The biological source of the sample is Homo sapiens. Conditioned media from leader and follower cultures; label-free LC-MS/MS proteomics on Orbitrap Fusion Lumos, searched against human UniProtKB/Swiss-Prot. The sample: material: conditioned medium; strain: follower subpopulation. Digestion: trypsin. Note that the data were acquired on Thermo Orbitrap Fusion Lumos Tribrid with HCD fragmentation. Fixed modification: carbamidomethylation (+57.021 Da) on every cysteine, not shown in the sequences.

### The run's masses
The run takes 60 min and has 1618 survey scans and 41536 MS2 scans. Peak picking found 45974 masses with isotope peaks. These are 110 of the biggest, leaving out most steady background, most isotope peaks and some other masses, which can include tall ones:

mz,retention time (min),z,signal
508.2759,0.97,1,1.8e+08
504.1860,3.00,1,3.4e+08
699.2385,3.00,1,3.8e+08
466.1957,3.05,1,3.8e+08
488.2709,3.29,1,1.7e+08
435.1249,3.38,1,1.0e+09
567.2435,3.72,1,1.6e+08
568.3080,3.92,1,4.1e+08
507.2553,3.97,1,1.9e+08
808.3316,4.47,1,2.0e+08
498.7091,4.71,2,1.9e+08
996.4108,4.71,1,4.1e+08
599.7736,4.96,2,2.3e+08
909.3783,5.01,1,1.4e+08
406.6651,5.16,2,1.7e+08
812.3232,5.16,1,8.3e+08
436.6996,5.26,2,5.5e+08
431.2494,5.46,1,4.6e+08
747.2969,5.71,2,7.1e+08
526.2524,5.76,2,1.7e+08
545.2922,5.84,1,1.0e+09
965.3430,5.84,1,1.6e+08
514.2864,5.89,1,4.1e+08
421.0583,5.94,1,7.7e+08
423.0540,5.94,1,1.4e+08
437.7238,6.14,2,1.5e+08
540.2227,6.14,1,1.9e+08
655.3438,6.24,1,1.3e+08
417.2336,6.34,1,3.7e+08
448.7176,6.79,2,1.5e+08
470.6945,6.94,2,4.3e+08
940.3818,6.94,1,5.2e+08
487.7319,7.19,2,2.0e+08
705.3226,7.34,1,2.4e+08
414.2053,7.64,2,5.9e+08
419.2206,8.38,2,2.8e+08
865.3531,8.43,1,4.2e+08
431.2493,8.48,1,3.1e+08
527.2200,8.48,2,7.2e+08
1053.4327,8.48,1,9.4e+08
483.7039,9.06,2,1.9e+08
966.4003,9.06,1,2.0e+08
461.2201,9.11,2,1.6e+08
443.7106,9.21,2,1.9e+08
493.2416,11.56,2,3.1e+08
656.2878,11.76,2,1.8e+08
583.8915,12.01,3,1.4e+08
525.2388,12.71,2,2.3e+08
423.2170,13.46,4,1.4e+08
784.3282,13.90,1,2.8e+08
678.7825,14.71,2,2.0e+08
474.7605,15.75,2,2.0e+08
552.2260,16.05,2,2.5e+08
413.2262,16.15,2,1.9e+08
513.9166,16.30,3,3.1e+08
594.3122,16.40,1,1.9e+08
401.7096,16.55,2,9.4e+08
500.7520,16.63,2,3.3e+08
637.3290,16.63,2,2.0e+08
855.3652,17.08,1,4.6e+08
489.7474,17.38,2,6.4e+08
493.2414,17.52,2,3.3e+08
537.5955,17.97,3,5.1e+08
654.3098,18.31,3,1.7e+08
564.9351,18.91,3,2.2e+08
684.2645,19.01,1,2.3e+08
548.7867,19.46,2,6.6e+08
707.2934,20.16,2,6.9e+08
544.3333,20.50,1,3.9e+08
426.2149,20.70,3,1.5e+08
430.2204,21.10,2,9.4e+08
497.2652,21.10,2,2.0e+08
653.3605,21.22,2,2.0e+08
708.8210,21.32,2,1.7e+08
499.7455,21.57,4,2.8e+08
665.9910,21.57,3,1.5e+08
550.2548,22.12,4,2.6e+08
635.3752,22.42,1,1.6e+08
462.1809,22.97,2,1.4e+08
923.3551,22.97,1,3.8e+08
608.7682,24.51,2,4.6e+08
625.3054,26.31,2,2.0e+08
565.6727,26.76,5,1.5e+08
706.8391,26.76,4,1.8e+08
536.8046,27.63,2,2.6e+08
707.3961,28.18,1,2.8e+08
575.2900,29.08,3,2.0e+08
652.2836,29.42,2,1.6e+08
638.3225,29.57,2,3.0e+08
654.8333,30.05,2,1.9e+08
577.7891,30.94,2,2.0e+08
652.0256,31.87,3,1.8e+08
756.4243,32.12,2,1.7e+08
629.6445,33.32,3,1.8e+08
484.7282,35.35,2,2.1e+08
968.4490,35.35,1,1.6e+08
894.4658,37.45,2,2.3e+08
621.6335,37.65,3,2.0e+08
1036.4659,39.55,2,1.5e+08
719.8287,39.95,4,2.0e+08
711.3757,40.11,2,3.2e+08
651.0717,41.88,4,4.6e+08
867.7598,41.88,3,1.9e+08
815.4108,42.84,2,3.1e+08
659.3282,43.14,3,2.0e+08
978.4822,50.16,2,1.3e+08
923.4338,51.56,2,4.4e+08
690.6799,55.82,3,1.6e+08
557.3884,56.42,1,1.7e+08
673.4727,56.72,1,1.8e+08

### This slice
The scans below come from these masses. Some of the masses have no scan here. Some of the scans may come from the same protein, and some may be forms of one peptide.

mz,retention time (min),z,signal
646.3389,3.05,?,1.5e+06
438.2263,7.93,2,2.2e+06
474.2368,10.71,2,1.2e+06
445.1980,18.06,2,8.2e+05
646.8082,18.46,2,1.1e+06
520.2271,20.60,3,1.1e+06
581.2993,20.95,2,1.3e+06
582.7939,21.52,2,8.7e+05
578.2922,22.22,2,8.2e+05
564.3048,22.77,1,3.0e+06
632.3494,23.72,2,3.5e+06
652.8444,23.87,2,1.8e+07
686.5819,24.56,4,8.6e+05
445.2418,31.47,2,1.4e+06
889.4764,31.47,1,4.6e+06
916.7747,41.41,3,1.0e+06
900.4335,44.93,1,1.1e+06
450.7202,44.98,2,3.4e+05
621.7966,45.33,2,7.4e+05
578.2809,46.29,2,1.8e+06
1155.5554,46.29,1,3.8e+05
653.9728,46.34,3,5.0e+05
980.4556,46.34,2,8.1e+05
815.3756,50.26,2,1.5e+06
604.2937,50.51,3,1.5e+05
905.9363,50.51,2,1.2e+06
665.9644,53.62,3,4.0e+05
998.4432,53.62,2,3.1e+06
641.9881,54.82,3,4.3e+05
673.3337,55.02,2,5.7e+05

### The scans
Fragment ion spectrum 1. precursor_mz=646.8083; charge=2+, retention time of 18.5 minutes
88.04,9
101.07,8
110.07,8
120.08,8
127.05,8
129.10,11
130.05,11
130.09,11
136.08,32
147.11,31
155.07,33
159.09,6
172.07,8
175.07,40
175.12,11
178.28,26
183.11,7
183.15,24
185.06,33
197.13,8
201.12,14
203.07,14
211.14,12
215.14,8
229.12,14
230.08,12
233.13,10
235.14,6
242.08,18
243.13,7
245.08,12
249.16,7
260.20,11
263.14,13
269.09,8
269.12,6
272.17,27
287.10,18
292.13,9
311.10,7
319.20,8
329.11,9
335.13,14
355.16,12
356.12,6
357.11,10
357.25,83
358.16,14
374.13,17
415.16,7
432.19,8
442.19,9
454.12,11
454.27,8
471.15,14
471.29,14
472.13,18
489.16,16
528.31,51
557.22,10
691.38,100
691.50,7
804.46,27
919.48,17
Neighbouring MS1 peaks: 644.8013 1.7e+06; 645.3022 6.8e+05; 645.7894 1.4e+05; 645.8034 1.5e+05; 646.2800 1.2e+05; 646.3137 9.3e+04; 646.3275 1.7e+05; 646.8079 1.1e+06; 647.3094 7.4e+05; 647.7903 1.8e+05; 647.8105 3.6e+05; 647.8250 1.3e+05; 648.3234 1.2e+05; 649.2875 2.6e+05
Proposed sequence: DSGNDIYGNPIK (99%)
Source protein: Metalloproteinase inhibitor 2 (TIMP2, P16035)
Identified fragments:
88.04	a1
129.10	y1-H2O
130.09	y1-NH3
136.08	immonium Y
147.11	y1
172.07	int GN
175.07	a2
183.15	int PI-CO
185.06	b2-H2O
201.12	int DI-CO
203.07	b2
211.14	int PI
229.12	int DI
230.08	int ND
242.08	b3-H2O
260.20	y2
269.12	int GNP
287.10	int GND
335.13	int YGN
356.12	b4-H2O
357.11	b4-NH3
357.25	y3
374.13	b4
432.19	int YGNP
454.27	y4-NH3
471.15	b5-H2O
471.29	y4
472.13	b5-NH3
489.16	b5
528.31	y5
691.38	y6
804.46	y7

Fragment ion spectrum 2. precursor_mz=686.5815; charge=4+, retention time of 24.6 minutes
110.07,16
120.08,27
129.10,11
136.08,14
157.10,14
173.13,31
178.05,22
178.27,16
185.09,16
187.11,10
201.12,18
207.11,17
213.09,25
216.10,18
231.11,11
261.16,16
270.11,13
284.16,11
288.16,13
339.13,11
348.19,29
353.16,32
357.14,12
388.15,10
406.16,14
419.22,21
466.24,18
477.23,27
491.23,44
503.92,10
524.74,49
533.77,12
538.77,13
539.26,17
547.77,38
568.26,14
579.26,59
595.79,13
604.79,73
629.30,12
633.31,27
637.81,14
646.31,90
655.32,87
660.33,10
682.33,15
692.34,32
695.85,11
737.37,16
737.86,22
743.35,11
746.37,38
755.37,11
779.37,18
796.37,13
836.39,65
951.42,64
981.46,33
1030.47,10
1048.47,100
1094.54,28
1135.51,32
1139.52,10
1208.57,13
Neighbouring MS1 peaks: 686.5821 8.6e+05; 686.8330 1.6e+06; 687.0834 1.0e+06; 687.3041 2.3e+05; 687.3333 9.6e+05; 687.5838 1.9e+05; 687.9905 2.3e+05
Proposed sequence: TNHIGHTGYLNTVTVSPDGSLCASGGK (99%)
Source protein: Small ribosomal subunit protein RACK1 (RACK1, P63244)
Identified fragments:
110.07	immonium H
129.10	y1-H2O
136.08	immonium Y
157.10	int SP-CO
173.13	int TV-CO
185.09	int SP
187.11	y2-NH3
201.12	int TV
213.09	int PD
216.10	b2
261.16	y3
270.11	int PDG
284.16	int VSP
288.16	int TVS
348.19	y4
353.16	b3
357.14	int SPDG
419.22	y5
466.24	b4
491.23	b9++
503.92	b14+++
524.74	y11++
538.77	b10-H2O++
539.26	b10-NH3++
547.77	b10++
568.26	y12++
579.26	y6
595.79	b11-H2O++
604.79	b11++
646.31	b12-H2O++
655.32	b12++
660.33	b6
682.33	precursor-NH3++++
692.34	y7
695.85	b13-H2O++
743.35	b7-H2O
746.37	b14-H2O++
755.37	b14++
779.37	y8
836.39	y9
951.42	y10
981.46	b9
1030.47	y11-H2O
1048.47	y11
1094.54	b10
1135.51	y12
1208.57	b11

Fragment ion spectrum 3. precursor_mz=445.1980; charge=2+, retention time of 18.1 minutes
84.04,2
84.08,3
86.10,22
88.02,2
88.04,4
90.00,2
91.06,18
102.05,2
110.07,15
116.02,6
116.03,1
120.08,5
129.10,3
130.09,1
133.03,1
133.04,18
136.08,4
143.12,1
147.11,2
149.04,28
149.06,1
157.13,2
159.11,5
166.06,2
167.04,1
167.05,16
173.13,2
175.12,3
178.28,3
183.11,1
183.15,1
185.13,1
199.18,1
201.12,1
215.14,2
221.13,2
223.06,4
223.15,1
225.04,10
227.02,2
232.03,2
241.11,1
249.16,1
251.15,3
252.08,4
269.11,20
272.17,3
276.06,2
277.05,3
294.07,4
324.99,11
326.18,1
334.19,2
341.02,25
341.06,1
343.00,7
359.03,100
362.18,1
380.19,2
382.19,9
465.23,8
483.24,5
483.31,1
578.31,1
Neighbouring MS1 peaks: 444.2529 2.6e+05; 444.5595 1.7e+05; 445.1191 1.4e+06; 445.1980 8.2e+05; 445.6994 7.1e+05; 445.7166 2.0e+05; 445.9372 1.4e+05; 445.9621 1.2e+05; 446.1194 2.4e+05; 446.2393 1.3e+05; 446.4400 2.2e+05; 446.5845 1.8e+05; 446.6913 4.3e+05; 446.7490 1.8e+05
Proposed sequence: MHITLCD (35%)
Source protein: Metalloproteinase inhibitor 2 (TIMP2, P16035), if the peptide is right
Identified fragments:
86.10	immonium L/I
88.04	immonium D
110.07	immonium H
116.03	y1-H2O
133.04	immonium C(cam)
241.11	a2
269.11	b2
276.06	y2-H2O
294.07	y2
382.19	b3
465.23	b4-H2O
483.24	b4
578.31	b5-H2O

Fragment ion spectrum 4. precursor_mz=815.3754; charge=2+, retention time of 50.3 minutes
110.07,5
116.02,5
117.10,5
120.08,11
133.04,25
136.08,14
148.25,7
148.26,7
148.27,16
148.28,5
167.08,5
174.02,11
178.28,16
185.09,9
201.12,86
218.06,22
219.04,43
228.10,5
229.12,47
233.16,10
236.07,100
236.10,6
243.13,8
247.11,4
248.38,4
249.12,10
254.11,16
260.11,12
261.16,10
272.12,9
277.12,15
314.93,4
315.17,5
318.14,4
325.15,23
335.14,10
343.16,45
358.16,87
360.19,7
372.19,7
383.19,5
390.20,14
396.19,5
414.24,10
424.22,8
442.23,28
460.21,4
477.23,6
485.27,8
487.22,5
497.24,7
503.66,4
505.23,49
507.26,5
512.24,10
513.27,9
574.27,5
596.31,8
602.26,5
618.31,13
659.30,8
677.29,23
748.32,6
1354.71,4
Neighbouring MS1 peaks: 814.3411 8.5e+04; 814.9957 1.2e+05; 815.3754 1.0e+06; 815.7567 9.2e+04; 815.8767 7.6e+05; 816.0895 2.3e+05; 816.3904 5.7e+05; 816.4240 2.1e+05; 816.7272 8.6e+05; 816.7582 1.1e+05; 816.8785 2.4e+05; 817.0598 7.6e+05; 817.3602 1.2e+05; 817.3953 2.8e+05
Proposed sequence: DIEFIYTAPSSAVCG (99%)
Source protein: Metalloproteinase inhibitor 2 (TIMP2, P16035)
Identified fragments:
120.08	immonium F
133.04	immonium C(cam)
136.08	immonium Y
167.08	int PS-H2O
185.09	int PS
201.12	a2
218.06	y2-H2O
229.12	b2
233.16	int FI-CO
236.07	y2
243.13	int IE
249.12	int EF-CO
254.11	int PSS-H2O
260.11	int VC
261.16	int FI
272.12	int PSS
277.12	int EF
335.14	y3
343.16	int APSS
358.16	b3
372.19	int IEF-H2O
390.20	int IEF
424.22	int FIY
442.23	int PSSAV
477.23	a4
487.22	b4-H2O
505.23	b4
602.26	int PSSAVC
618.31	b5
677.29	y7
748.32	y8

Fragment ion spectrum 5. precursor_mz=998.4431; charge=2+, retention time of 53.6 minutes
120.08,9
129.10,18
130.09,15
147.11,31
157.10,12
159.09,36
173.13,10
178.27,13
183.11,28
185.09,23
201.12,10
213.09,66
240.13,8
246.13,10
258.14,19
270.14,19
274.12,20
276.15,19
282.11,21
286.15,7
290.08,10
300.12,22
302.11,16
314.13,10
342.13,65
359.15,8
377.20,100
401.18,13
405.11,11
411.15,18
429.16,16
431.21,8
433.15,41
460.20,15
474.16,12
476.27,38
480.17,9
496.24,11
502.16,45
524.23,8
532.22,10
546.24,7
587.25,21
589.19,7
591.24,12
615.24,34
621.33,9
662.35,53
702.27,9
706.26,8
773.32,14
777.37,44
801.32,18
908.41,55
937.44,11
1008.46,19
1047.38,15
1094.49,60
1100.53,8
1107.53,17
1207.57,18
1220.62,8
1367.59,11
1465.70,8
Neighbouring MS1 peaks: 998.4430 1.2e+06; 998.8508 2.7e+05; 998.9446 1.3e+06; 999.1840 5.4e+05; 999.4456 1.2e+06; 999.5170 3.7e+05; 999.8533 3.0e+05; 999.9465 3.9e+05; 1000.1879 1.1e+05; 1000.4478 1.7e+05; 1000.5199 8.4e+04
Proposed sequence: ISSPDECLWMDWVTEK (99%)
Source protein: Metalloproteinase inhibitor 2 (TIMP2, P16035)
Identified fragments:
129.10	y1-H2O
130.09	y1-NH3
147.11	y1
157.10	int SP-CO
159.09	immonium W
173.13	a2
183.11	b2-H2O
185.09	int SP
201.12	b2
213.09	int PD
246.13	int CL-CO
258.14	y2-H2O
270.14	b3-H2O
274.12	int CL
276.15	y2
282.11	int SPD-H2O
286.15	int WV
290.08	int EC
300.12	int SPD
302.11	int DW
342.13	int PDE
377.20	y3
401.18	int DWV
405.11	int DEC
429.16	int SPDE
433.15	int WMD
460.20	int CLW
476.27	y4
502.16	int PDEC
532.22	int MDWV
546.24	int LWMD
591.24	int CLWM
615.24	int PDECL
662.35	y5
777.37	y6
801.32	int PDECLW
908.41	y7
1094.49	y8
1207.57	y9
1367.59	y10

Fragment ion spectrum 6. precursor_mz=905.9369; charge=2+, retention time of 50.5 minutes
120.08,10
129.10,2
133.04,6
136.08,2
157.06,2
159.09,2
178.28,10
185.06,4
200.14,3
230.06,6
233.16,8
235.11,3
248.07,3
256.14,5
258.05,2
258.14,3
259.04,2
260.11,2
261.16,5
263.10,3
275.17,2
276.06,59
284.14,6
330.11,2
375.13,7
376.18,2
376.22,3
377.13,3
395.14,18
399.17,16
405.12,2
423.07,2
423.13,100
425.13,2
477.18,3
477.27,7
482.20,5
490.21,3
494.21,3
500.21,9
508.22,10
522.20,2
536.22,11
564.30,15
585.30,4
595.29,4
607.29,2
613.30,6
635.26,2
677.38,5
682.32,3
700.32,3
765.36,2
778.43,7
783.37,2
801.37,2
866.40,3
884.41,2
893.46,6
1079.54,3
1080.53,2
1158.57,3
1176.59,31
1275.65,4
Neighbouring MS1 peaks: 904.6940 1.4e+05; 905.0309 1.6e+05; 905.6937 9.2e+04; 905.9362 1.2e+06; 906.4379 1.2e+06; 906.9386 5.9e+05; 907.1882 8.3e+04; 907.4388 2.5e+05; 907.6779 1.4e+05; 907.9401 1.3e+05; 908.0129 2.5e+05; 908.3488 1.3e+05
Proposed sequence: CDFIVPWDTLSTTQK (99%)
Source protein: Metalloproteinase inhibitor 2 (TIMP2, P16035)
Identified fragments:
120.08	immonium F
129.10	y1-H2O
133.04	a1
159.09	immonium W
233.16	int FI-CO
235.11	int DF-CO
248.07	a2
256.14	int PW-CO
258.05	b2-H2O
258.14	y2-NH3
261.16	int FI
263.10	int DF
275.17	y2
276.06	b2
284.14	int PW
376.22	y3
395.14	a3
399.17	int PWD
405.12	b3-H2O
423.13	b3
477.27	y4
500.21	int PWDT
508.22	a4
536.22	b4
564.30	y5
613.30	int PWDTL
677.38	y6
778.43	y7
893.46	y8
1079.54	y9
1158.57	y10-H2O
1176.59	y10
1275.65	y11

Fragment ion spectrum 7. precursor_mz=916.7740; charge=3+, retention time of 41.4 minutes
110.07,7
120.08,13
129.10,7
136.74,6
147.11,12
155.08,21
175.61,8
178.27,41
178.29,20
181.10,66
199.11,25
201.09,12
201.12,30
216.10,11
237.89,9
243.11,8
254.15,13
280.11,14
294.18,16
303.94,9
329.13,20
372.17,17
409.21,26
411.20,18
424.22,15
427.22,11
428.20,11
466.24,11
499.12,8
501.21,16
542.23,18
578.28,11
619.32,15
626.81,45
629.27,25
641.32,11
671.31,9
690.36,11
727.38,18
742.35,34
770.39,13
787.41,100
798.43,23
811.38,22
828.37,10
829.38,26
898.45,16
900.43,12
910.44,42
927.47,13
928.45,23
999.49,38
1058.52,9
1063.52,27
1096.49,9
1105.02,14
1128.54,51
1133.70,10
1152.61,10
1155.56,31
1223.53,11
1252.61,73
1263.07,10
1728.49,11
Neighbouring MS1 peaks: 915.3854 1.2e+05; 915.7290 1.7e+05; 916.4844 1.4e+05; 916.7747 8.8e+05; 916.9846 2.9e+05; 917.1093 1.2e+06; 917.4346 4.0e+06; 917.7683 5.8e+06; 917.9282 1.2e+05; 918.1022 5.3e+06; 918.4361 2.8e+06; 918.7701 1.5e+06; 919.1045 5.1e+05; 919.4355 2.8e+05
Proposed sequence: DLPTIPGVTSPSSDEPPMEASQSHLR (90%)
Source protein: Eukaryotic translation initiation factor 4E-binding protein 1 (EIF4EBP1, Q13541)
Identified fragments:
110.07	immonium H
201.12	a2
254.15	int PGV
409.21	b4-H2O
427.22	b4
466.24	int QSHL
578.28	y10++
626.81	y11++
727.38	y6
798.43	y7
910.44	y8-NH3
927.47	y8
1058.52	y9
1096.49	y21-NH3++
1105.02	y21++
1155.56	y10
1252.61	y11
Further peaks fit a co-eluting peptide: AYHEQLSVAEITNACFEPANQMVK (3+, m/z 917.43): y1 147.11, b3 372.17, b4 501.21, y5 619.32, b5 629.27, y6 690.36, b6 742.35, y7 787.41, b7 829.38, b8 928.45, b9 999.49, y9 1063.52, b10 1128.54

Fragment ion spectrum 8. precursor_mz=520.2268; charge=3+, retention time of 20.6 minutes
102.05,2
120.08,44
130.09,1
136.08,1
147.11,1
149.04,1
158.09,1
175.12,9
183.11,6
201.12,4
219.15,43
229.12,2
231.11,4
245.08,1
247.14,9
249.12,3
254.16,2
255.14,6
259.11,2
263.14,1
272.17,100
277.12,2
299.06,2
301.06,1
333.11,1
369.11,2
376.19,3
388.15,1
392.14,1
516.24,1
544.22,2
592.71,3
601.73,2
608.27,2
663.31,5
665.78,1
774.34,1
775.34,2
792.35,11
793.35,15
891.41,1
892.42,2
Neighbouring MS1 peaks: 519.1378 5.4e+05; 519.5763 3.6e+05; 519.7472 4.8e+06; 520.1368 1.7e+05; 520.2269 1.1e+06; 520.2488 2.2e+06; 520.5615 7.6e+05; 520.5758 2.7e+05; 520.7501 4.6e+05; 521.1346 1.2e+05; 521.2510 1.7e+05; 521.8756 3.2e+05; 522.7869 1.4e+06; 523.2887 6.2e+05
Proposed sequence: EVDSGNDIYGNPIK, carrying a calcium ion in place of two protons (+37.947 Da) at an undetermined site (25%)
Source protein: Metalloproteinase inhibitor 2 (TIMP2, P16035), if the peptide is right
Identified fragments:
102.05	a1
130.09	y1-NH3
136.08	immonium Y
147.11	y1
201.12	a2
229.12	b2
608.27	y11++
665.78	y12++

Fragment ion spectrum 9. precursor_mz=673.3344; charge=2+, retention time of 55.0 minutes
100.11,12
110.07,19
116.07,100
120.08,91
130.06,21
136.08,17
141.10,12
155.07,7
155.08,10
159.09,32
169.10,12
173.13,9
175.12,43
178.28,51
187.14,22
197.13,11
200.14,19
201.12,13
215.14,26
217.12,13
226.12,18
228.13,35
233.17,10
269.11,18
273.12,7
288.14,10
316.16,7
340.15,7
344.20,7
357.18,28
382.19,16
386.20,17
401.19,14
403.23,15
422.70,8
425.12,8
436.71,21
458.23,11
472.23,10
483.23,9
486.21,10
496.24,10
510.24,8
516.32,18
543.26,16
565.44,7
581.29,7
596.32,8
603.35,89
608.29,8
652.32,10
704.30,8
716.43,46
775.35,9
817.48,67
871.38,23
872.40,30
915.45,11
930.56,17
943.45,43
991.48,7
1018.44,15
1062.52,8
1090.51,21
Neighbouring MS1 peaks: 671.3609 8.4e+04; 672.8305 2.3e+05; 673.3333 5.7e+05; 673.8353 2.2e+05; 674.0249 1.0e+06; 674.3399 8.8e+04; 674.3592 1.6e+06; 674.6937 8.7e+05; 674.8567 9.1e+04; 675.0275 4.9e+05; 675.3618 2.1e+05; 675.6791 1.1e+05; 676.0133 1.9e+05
Proposed sequence: MHITLCDFIVP (99%)
Source protein: Metalloproteinase inhibitor 2 (TIMP2, P16035)
Identified fragments:
110.07	immonium H
116.07	y1
120.08	immonium F
197.13	y2-H2O
215.14	y2
269.11	b2
382.19	b3
483.23	b4
596.32	b5
871.38	b7
1018.44	b8

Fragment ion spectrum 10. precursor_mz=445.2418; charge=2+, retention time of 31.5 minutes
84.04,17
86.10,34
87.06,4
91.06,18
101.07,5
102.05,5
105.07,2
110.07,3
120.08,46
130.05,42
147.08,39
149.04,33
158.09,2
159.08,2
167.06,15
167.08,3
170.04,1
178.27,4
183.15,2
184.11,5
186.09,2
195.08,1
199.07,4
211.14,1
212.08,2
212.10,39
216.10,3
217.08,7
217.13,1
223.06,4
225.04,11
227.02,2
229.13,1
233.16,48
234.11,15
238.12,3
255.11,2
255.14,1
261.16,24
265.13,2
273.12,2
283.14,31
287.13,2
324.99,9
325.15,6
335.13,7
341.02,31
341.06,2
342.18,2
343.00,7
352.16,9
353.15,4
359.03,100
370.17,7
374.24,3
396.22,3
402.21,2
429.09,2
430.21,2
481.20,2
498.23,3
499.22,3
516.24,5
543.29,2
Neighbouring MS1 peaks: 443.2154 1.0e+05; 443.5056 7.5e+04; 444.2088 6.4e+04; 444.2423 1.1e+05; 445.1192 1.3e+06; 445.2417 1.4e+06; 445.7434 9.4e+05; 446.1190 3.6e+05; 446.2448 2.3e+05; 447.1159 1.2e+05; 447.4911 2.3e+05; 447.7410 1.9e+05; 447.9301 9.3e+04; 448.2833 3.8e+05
Proposed sequence: FLIPNASQ (90%)
Source protein: 14-3-3 protein zeta/delta (YWHAZ, P63104)
Identified fragments:
84.04	immonium Q-NH3
86.10	immonium L/I
87.06	immonium N
101.07	immonium Q
120.08	immonium F
130.05	y1-NH3
147.08	y1
216.10	y2-H2O
217.08	y2-NH3
233.16	a2
234.11	y2
255.11	int NAS-H2O
261.16	b2
273.12	int NAS
283.14	int PNA
287.13	y3-H2O
370.17	int PNAS
374.24	b3
396.22	int IPNA
498.23	y5-H2O
499.22	y5-NH3
516.24	y5

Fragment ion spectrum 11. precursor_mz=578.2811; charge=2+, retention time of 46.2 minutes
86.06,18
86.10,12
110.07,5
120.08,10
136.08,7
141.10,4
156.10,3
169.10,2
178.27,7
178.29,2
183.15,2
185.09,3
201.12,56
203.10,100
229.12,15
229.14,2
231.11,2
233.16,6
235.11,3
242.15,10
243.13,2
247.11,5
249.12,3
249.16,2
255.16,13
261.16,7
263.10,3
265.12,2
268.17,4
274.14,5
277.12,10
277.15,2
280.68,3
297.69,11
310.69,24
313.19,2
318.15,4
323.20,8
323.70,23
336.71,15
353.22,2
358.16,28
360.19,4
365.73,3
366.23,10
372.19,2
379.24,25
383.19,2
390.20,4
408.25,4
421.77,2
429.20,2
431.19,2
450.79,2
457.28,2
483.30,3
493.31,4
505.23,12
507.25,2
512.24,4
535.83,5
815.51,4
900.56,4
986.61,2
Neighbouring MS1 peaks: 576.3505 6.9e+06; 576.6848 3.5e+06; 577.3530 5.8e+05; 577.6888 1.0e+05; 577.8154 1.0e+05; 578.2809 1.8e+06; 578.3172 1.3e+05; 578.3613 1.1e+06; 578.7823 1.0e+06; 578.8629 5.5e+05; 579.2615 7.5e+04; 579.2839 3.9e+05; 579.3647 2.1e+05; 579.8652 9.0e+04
Compared with scan 4, the neutral mass is about 474.19 Da lighter. Recurring here: that scan's b2, b3 and b4. Shifted by that mass: scan 4's y7 to 203.10 (y2 here), y8 to 274.14 (y3 here).
Proposed sequence: DIEFIYTAPS (98%)
Source protein: Metalloproteinase inhibitor 2 (TIMP2, P16035)
Identified fragments:
86.10	immonium L/I
120.08	immonium F
136.08	immonium Y
141.10	int AP-CO
169.10	int AP
185.09	y2-H2O
201.12	a2
203.10	y2
229.12	b2
233.16	int FI-CO
243.13	int IE
247.11	int YT-H2O
249.12	int EF-CO
261.16	int FI
265.12	int YT
274.14	y3
277.12	int EF
358.16	b3
390.20	int IEF
505.23	b4

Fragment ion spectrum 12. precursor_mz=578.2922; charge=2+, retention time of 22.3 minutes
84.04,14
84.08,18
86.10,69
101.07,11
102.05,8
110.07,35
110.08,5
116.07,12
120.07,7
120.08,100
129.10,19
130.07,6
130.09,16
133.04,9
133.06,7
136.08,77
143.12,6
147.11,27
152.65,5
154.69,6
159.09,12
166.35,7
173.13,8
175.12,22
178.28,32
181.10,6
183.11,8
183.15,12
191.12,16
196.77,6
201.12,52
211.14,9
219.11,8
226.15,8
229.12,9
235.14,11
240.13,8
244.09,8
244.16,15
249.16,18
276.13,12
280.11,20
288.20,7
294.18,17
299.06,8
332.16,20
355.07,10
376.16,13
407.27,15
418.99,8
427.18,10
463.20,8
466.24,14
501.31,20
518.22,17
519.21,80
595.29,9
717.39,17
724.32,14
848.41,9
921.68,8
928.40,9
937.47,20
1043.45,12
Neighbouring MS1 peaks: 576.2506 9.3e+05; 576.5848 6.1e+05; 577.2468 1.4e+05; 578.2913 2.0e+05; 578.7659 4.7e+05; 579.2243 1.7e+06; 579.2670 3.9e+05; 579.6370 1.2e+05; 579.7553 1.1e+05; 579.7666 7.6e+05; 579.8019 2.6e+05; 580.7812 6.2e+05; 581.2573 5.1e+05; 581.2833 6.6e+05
Proposed sequence: FAGYTDNLVR (60%)
Source protein: Small ribosomal subunit protein RACK1 (RACK1, P63244), if the peptide is right
Identified fragments:
86.10	immonium L/I
120.08	immonium F
136.08	immonium Y
175.12	y1
191.12	a2
219.11	b2
276.13	b3
501.31	y4
717.39	y6
937.47	y8

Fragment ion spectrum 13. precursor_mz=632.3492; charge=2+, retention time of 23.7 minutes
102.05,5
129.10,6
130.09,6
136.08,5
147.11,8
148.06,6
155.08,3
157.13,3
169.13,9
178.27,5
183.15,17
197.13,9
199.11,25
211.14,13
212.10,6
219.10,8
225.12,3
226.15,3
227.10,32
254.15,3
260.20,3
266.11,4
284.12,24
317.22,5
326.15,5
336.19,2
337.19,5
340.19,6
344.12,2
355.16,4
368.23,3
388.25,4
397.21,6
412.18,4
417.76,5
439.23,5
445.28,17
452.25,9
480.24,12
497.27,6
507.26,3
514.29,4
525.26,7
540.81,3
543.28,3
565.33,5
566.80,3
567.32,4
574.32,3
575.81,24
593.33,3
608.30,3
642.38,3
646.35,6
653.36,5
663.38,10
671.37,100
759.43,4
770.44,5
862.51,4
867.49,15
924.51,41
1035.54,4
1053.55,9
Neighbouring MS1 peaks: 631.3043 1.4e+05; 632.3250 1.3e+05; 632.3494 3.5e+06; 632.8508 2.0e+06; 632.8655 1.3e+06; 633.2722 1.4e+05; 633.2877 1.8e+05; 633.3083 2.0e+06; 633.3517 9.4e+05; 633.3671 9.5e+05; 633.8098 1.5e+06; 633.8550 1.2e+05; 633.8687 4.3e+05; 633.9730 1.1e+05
Proposed sequence: LPEGPVPEGAGLK (99%)
Source protein: Protein AHNAK2 (AHNAK2, Q8IVF2)
Identified fragments:
102.05	immonium E
129.10	y1-H2O
130.09	y1-NH3
147.11	y1
155.08	int GP
169.13	int PV-CO
183.15	a2
197.13	int PV
199.11	int PE-CO
211.14	b2
227.10	int PE
254.15	int GPV
260.20	y2
266.11	int PEG-H2O
284.12	int PEG
317.22	y3
336.19	y7++
340.19	b3
355.16	int PEGA
388.25	y4
397.21	b4
412.18	int PEGAG
445.28	y5
480.24	int PEGPV
525.26	int PEGAGL
565.33	a6
566.80	y12-H2O++
574.32	y6
575.81	y12++
593.33	b6
653.36	y7-H2O
671.37	y7
770.44	y8
867.49	y9
924.51	y10
1035.54	y11-H2O
1053.55	y11

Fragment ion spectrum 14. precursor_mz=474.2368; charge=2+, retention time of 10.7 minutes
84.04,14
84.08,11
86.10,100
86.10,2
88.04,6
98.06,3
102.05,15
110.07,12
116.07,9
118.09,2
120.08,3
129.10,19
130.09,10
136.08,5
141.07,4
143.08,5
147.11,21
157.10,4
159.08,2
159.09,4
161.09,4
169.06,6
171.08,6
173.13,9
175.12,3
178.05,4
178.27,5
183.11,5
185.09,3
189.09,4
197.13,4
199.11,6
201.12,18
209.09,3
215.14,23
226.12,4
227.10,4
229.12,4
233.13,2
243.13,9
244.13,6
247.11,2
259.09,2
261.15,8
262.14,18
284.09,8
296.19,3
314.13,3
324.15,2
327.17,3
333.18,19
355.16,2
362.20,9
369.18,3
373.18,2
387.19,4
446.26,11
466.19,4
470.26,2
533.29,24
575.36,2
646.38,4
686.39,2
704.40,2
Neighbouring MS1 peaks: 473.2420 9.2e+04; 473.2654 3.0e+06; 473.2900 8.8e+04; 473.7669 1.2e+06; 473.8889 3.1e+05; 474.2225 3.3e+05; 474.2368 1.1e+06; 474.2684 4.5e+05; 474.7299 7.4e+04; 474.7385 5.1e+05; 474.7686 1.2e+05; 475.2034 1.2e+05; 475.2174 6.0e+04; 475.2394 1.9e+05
Proposed sequence: EGDLSLADK (99%)
Source protein: Protein AHNAK2 (AHNAK2, Q8IVF2)
Identified fragments:
84.04	immonium E-H2O
84.08	immonium K-NH3
86.10	immonium L/I
88.04	immonium D
102.05	a1
129.10	y1-H2O
130.09	y1-NH3
147.11	y1
159.08	a2
169.06	b2-H2O
173.13	int LS-CO
183.11	int LS-H2O
201.12	int LS
229.12	int DL
244.13	y2-H2O
262.14	y2
284.09	b3-H2O
333.18	y3
387.19	int SLAD
446.26	y4
533.29	y5
646.38	y6

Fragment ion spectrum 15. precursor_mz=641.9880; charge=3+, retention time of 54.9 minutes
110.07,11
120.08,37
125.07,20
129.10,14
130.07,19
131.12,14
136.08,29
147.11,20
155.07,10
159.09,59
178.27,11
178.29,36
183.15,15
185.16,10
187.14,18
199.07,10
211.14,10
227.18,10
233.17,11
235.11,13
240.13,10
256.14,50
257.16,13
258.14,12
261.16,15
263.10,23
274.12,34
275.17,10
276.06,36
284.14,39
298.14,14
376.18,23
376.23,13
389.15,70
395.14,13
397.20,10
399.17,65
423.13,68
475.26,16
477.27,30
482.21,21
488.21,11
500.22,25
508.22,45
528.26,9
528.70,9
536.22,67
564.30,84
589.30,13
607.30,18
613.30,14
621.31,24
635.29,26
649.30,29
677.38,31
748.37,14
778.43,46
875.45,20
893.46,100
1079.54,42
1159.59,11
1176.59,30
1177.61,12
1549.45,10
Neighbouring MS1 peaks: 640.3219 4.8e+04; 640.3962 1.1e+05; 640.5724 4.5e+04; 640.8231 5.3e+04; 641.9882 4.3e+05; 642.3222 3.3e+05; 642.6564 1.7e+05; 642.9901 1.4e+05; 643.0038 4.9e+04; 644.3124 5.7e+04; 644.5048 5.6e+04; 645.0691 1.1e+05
Relative to scan 6, this peptide measures about 113.08 Da heavier. The peaks in common include scan 6's y2, y4, y5, y6, y7, y8, y9 and y10. Shifted by that mass: that scan's b2 to 389.15 (b3 here), b3 to 536.22 (b4 here), b4 to 649.30 (b5 here).
Proposed sequence: LCDFIVPWDTLSTTQK (99%)
Source protein: Metalloproteinase inhibitor 2 (TIMP2, P16035)
Identified fragments:
120.08	immonium F
129.10	y1-H2O
147.11	y1
159.09	immonium W
233.17	int FI-CO
235.11	int DF-CO
256.14	int PW-CO
257.16	y2-H2O
258.14	y2-NH3
261.16	int FI
263.10	int DF
274.12	b2
275.17	y2
276.06	int CD
284.14	int PW
376.18	int DFI
389.15	b3
399.17	int PWD
423.13	int CDF
475.26	int DFIV
477.27	y4
500.22	int PWDT
508.22	a4
536.22	b4
564.30	y5
613.30	int PWDTL
621.31	a5
649.30	b5
677.38	y6
748.37	b6
778.43	y7
875.45	y8-H2O
893.46	y8
1079.54	y9
1176.59	y10

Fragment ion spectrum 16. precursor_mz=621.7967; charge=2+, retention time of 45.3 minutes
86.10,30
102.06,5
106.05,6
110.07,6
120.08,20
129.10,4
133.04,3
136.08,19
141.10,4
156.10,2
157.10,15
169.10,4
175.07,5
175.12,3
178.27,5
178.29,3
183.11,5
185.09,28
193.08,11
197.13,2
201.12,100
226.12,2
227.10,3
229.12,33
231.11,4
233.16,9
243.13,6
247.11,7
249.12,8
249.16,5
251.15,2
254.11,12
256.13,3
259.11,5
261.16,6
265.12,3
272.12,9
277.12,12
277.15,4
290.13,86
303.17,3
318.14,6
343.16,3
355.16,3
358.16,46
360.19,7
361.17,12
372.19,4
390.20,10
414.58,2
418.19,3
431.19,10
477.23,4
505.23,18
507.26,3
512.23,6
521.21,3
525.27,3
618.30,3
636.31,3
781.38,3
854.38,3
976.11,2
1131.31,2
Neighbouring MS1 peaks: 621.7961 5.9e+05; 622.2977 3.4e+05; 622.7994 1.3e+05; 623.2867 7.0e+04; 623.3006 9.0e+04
Against scan 11, this peptide measures about 87.03 Da heavier. Shared peaks include that scan's b2, b3 and b4. Shifted by that mass: that scan's y2 to 290.13 (y3 here), y3 to 361.17 (y4 here).
Proposed sequence: DIEFIYTAPSS (99%)
Source protein: Metalloproteinase inhibitor 2 (TIMP2, P16035)
Identified fragments:
86.10	immonium L/I
102.06	immonium E
106.05	y1
120.08	immonium F
136.08	immonium Y
141.10	int AP-CO
157.10	int PS-CO
169.10	int AP
175.07	y2-H2O
185.09	int PS
193.08	y2
201.12	a2
229.12	b2
233.16	int FI-CO
243.13	int IE
247.11	int YT-H2O
249.12	int EF-CO
256.13	int APS
259.11	int EF-H2O
261.16	int FI
265.12	int YT
272.12	y3-H2O
277.12	int EF
290.13	y3
343.16	y4-H2O
358.16	b3
361.17	y4
372.19	int IEF-H2O
390.20	int IEF
477.23	a4
505.23	b4
525.27	int FIYT
781.38	b6

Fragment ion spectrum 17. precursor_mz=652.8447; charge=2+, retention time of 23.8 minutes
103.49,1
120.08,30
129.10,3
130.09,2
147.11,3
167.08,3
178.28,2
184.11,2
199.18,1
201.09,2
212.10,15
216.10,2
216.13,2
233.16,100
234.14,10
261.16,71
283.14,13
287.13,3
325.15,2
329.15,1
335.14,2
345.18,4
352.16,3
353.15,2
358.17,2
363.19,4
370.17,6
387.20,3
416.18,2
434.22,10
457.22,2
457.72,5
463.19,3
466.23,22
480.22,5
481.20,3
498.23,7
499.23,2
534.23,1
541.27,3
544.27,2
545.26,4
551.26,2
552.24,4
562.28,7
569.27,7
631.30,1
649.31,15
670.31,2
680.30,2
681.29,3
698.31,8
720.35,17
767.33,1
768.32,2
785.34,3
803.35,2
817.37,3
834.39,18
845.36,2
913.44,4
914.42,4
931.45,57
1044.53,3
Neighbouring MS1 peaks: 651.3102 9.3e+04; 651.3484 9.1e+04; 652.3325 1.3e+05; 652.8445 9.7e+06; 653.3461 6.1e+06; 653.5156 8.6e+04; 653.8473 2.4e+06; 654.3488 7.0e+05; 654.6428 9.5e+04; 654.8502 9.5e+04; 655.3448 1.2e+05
Compared with scan 10, this peptide measures about 415.21 Da heavier. Recurring here: scan 10's b2. Shifted by that mass: scan 10's y1 to 562.28 (y5 here), y2 to 649.31 (y6 here), y5 to 931.45 (y9 here).
Proposed sequence: FLIPNASQAESK (99%)
Source protein: 14-3-3 protein zeta/delta (YWHAZ, P63104)
Identified fragments:
120.08	immonium F
129.10	y1-H2O
130.09	y1-NH3
147.11	y1
184.11	int PN-CO
201.09	int AE
212.10	int PN
216.10	int SQ
216.13	y2-H2O
233.16	a2
234.14	y2
261.16	b2
283.14	int PNA
287.13	int ASQ
329.15	int QAE
345.18	y3-H2O
358.17	int ASQA
363.19	y3
370.17	int PNAS
416.18	int SQAE
434.22	y4
457.22	y9-H2O++
457.72	y9-NH3++
466.23	y9++
498.23	int PNASQ
544.27	y5-H2O
545.26	y5-NH3
562.28	y5
569.27	int PNASQA
631.30	y6-H2O
649.31	y6
720.35	y7
817.37	y8-NH3
834.39	y8
913.44	y9-H2O
914.42	y9-NH3
931.45	y9
1044.53	y10

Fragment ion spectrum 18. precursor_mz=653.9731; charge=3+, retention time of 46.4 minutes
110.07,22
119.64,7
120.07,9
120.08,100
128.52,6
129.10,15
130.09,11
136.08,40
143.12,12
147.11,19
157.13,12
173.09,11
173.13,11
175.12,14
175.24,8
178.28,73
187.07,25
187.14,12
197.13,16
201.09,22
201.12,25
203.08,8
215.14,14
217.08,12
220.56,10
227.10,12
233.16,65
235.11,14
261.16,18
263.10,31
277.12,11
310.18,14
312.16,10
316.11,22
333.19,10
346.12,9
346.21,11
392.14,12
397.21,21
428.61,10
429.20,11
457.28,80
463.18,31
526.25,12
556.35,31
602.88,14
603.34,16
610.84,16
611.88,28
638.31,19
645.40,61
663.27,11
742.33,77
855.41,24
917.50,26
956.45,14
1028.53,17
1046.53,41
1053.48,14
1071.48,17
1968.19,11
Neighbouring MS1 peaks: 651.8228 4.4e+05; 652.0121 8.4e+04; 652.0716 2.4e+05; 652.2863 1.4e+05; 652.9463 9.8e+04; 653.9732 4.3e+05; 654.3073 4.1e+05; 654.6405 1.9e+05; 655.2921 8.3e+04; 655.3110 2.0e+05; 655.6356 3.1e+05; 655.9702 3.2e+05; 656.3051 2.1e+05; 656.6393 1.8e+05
Proposed sequence: FDEAIAELDTLSEESYK (99%)
Source protein: 14-3-3 protein zeta/delta (YWHAZ, P63104)
Identified fragments:
120.08	immonium F
129.10	y1-H2O
130.09	y1-NH3
136.08	immonium Y
147.11	y1
235.11	a2
263.10	b2
310.18	y2
316.11	int DEA
346.12	int SEE
392.14	b3
397.21	y3
429.20	int DEAI
463.18	b4
526.25	y4
742.33	y6
855.41	y7
956.45	y8
1053.48	y9-H2O
1071.48	y9

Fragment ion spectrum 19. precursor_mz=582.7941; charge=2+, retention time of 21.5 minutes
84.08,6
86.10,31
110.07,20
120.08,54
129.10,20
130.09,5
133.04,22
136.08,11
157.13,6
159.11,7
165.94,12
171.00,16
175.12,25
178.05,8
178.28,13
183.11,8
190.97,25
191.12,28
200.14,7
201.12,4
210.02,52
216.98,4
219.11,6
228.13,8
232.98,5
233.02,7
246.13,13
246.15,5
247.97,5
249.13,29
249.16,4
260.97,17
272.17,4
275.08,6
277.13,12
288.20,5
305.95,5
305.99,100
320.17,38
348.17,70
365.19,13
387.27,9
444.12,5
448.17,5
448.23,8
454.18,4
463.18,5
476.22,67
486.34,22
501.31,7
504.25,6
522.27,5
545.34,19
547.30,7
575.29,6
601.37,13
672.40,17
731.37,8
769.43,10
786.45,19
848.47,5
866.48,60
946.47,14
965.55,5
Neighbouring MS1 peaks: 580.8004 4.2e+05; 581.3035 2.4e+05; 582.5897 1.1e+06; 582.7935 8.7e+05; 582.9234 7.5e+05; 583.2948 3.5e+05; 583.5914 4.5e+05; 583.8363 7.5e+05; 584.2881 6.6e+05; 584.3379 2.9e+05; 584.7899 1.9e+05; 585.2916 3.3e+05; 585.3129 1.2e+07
Proposed sequence: AFCNADVVIR (99%)
Source protein: Metalloproteinase inhibitor 2 (TIMP2, P16035)
Identified fragments:
86.10	immonium L/I
120.08	immonium F
133.04	immonium C(cam)
175.12	y1
191.12	a2
219.11	b2
288.20	y2
387.27	y3
486.34	y4
601.37	y5
672.40	y6
769.43	y7-NH3
786.45	y7
946.47	y8

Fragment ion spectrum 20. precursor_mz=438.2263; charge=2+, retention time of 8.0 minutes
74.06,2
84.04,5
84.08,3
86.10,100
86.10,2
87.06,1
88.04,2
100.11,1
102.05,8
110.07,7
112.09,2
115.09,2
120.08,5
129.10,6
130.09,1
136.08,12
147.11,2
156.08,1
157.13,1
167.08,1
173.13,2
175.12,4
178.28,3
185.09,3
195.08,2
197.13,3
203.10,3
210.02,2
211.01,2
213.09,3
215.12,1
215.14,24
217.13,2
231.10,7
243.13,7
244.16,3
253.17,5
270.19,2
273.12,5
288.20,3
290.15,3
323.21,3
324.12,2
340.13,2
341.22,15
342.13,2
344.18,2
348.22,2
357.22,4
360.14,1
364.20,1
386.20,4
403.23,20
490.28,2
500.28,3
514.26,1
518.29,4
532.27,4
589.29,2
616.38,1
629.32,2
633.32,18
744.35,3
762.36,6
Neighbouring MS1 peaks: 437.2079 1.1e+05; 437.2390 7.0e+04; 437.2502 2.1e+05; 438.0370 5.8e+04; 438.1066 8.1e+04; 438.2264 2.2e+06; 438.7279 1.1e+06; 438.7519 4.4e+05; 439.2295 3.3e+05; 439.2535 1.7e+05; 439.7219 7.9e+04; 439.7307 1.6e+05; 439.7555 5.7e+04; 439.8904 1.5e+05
Proposed sequence: IETELRD (98%)
Source protein: 14-3-3 protein zeta/delta (YWHAZ, P63104)
Identified fragments:
74.06	immonium T
84.04	immonium E-H2O
86.10	immonium L/I
88.04	immonium D
102.05	immonium E
112.09	immonium R-NH3
203.10	int ET-CO
213.09	int ET-H2O
215.14	a2
231.10	int ET
243.13	b2
270.19	int LR
273.12	y2-NH3
290.15	y2
342.13	int ETE-H2O
344.18	b3
360.14	int ETE
386.20	y3-NH3
403.23	y3
500.28	int TELR
514.26	y4-H2O
532.27	y4
633.32	y5
744.35	y6-H2O
762.36	y6

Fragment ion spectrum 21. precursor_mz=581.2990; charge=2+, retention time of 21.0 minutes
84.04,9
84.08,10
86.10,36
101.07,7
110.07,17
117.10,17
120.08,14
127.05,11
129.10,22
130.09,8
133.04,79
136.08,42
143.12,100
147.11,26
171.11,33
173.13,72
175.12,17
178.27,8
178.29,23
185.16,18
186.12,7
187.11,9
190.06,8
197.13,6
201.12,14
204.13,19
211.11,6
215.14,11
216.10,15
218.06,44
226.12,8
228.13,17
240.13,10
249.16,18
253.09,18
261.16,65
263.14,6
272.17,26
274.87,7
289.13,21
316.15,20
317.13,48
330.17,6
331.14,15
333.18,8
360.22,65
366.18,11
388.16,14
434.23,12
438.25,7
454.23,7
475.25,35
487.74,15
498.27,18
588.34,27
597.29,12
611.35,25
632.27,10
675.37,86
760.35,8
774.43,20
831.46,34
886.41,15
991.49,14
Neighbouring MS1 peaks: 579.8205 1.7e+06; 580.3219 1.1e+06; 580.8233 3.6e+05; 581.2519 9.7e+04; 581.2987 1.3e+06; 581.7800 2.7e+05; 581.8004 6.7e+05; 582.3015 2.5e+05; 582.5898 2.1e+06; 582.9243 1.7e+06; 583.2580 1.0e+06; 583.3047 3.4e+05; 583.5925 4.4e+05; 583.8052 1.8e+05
Proposed sequence: AVCGVSLDVGGK (99%)
Source protein: Metalloproteinase inhibitor 2 (TIMP2, P16035)
Identified fragments:
84.08	immonium K-NH3
86.10	immonium L/I
129.10	y1-H2O
130.09	y1-NH3
133.04	immonium C(cam)
143.12	a2
147.11	y1
171.11	b2
173.13	int SL-CO
186.12	y2-H2O
187.11	y2-NH3
190.06	int CG-CO
201.12	int SL
204.13	y2
218.06	int CG
261.16	y3
316.15	int SLD
317.13	int VCG
331.14	b3
360.22	y4
388.16	b4
475.25	y5
487.74	y10-NH3++
588.34	y6
675.37	y7
774.43	y8
831.46	y9
991.49	y10

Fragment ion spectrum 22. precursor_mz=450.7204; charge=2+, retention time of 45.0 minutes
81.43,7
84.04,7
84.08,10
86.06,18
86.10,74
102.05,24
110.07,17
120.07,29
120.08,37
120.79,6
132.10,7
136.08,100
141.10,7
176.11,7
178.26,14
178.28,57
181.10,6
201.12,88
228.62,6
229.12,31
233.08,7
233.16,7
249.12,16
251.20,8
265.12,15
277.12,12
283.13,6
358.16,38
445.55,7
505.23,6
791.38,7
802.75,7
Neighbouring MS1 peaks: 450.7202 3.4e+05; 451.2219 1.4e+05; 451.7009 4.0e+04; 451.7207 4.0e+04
Against scan 11, this peptide measures about 255.12 Da lighter. Recurring here: scan 11's b2, b3 and b4.
Proposed sequence: DIEFIYT (95%)
Source protein: Metalloproteinase inhibitor 2 (TIMP2, P16035)
Identified fragments:
84.04	immonium E-H2O
86.10	immonium L/I
102.05	y1-H2O
120.07	y1
120.08	immonium F
136.08	immonium Y
201.12	a2
229.12	b2
249.12	int EF-CO
265.12	y2-H2O
277.12	int EF
283.13	y2
358.16	b3
505.23	b4

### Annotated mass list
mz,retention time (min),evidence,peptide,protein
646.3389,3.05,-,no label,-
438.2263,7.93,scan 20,IETELRD,YWHAZ
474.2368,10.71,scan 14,EGDLSLADK,AHNAK2
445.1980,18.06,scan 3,MHITLCD (only a guess),"TIMP2, if the peptide is right"
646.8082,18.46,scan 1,DSGNDIYGNPIK,TIMP2
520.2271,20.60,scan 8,"EVDSGNDIYGNPIK and a calcium ion in place of two protons (+37.947 Da), position not fixed by the fragments (only a guess)","TIMP2, if the peptide is right"
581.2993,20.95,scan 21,AVCGVSLDVGGK,TIMP2
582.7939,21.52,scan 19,AFCNADVVIR,TIMP2
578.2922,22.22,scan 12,FAGYTDNLVR (uncertain),"RACK1, if the peptide is right"
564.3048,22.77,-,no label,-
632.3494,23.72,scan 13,LPEGPVPEGAGLK,AHNAK2
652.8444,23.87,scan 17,FLIPNASQAESK,YWHAZ
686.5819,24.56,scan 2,TNHIGHTGYLNTVTVSPDGSLCASGGK,RACK1
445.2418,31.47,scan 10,FLIPNASQ,YWHAZ
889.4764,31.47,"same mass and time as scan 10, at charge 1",FLIPNASQ,YWHAZ
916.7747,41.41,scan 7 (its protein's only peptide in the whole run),DLPTIPGVTSPSSDEPPMEASQSHLR,EIF4EBP1 (rests on one peptide)
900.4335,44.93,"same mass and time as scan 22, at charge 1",DIEFIYT,TIMP2
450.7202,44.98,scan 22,DIEFIYT,TIMP2
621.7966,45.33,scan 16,DIEFIYTAPSS,TIMP2
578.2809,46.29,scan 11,DIEFIYTAPS,TIMP2
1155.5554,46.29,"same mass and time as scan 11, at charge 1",DIEFIYTAPS,TIMP2
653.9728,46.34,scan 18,FDEAIAELDTLSEESYK,YWHAZ
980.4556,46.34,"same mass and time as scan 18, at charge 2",FDEAIAELDTLSEESYK,YWHAZ
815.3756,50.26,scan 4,DIEFIYTAPSSAVCG,TIMP2
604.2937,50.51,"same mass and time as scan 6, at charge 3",CDFIVPWDTLSTTQK,TIMP2
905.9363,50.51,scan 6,CDFIVPWDTLSTTQK,TIMP2
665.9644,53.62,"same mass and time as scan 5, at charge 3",ISSPDECLWMDWVTEK,TIMP2
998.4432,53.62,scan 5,ISSPDECLWMDWVTEK,TIMP2
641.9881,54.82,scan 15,LCDFIVPWDTLSTTQK,TIMP2
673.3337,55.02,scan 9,MHITLCDFIVP,TIMP2

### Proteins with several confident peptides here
- Scans 1, 4, 5, 6, 9, 11, 15, 16, 19, 21 and 22: 11 peptides of Metalloproteinase inhibitor 2 (TIMP2, P16035). These scans cover residues 37-46, 56-67, 85-107, 122-141 and 166-181 of its 220 residues. Scans 3 and 8 may belong here too.
- Scans 10, 17, 18 and 20: 4 peptides of 14-3-3 protein zeta/delta (YWHAZ, P63104). These scans cover residues 86-92, 104-115 and 196-212 of its 245 residues.
- Scans 13 and 14: 2 peptides of Protein AHNAK2 (AHNAK2, Q8IVF2). These scans cover residues 816-824 and 1396-1408 of its 5795 residues.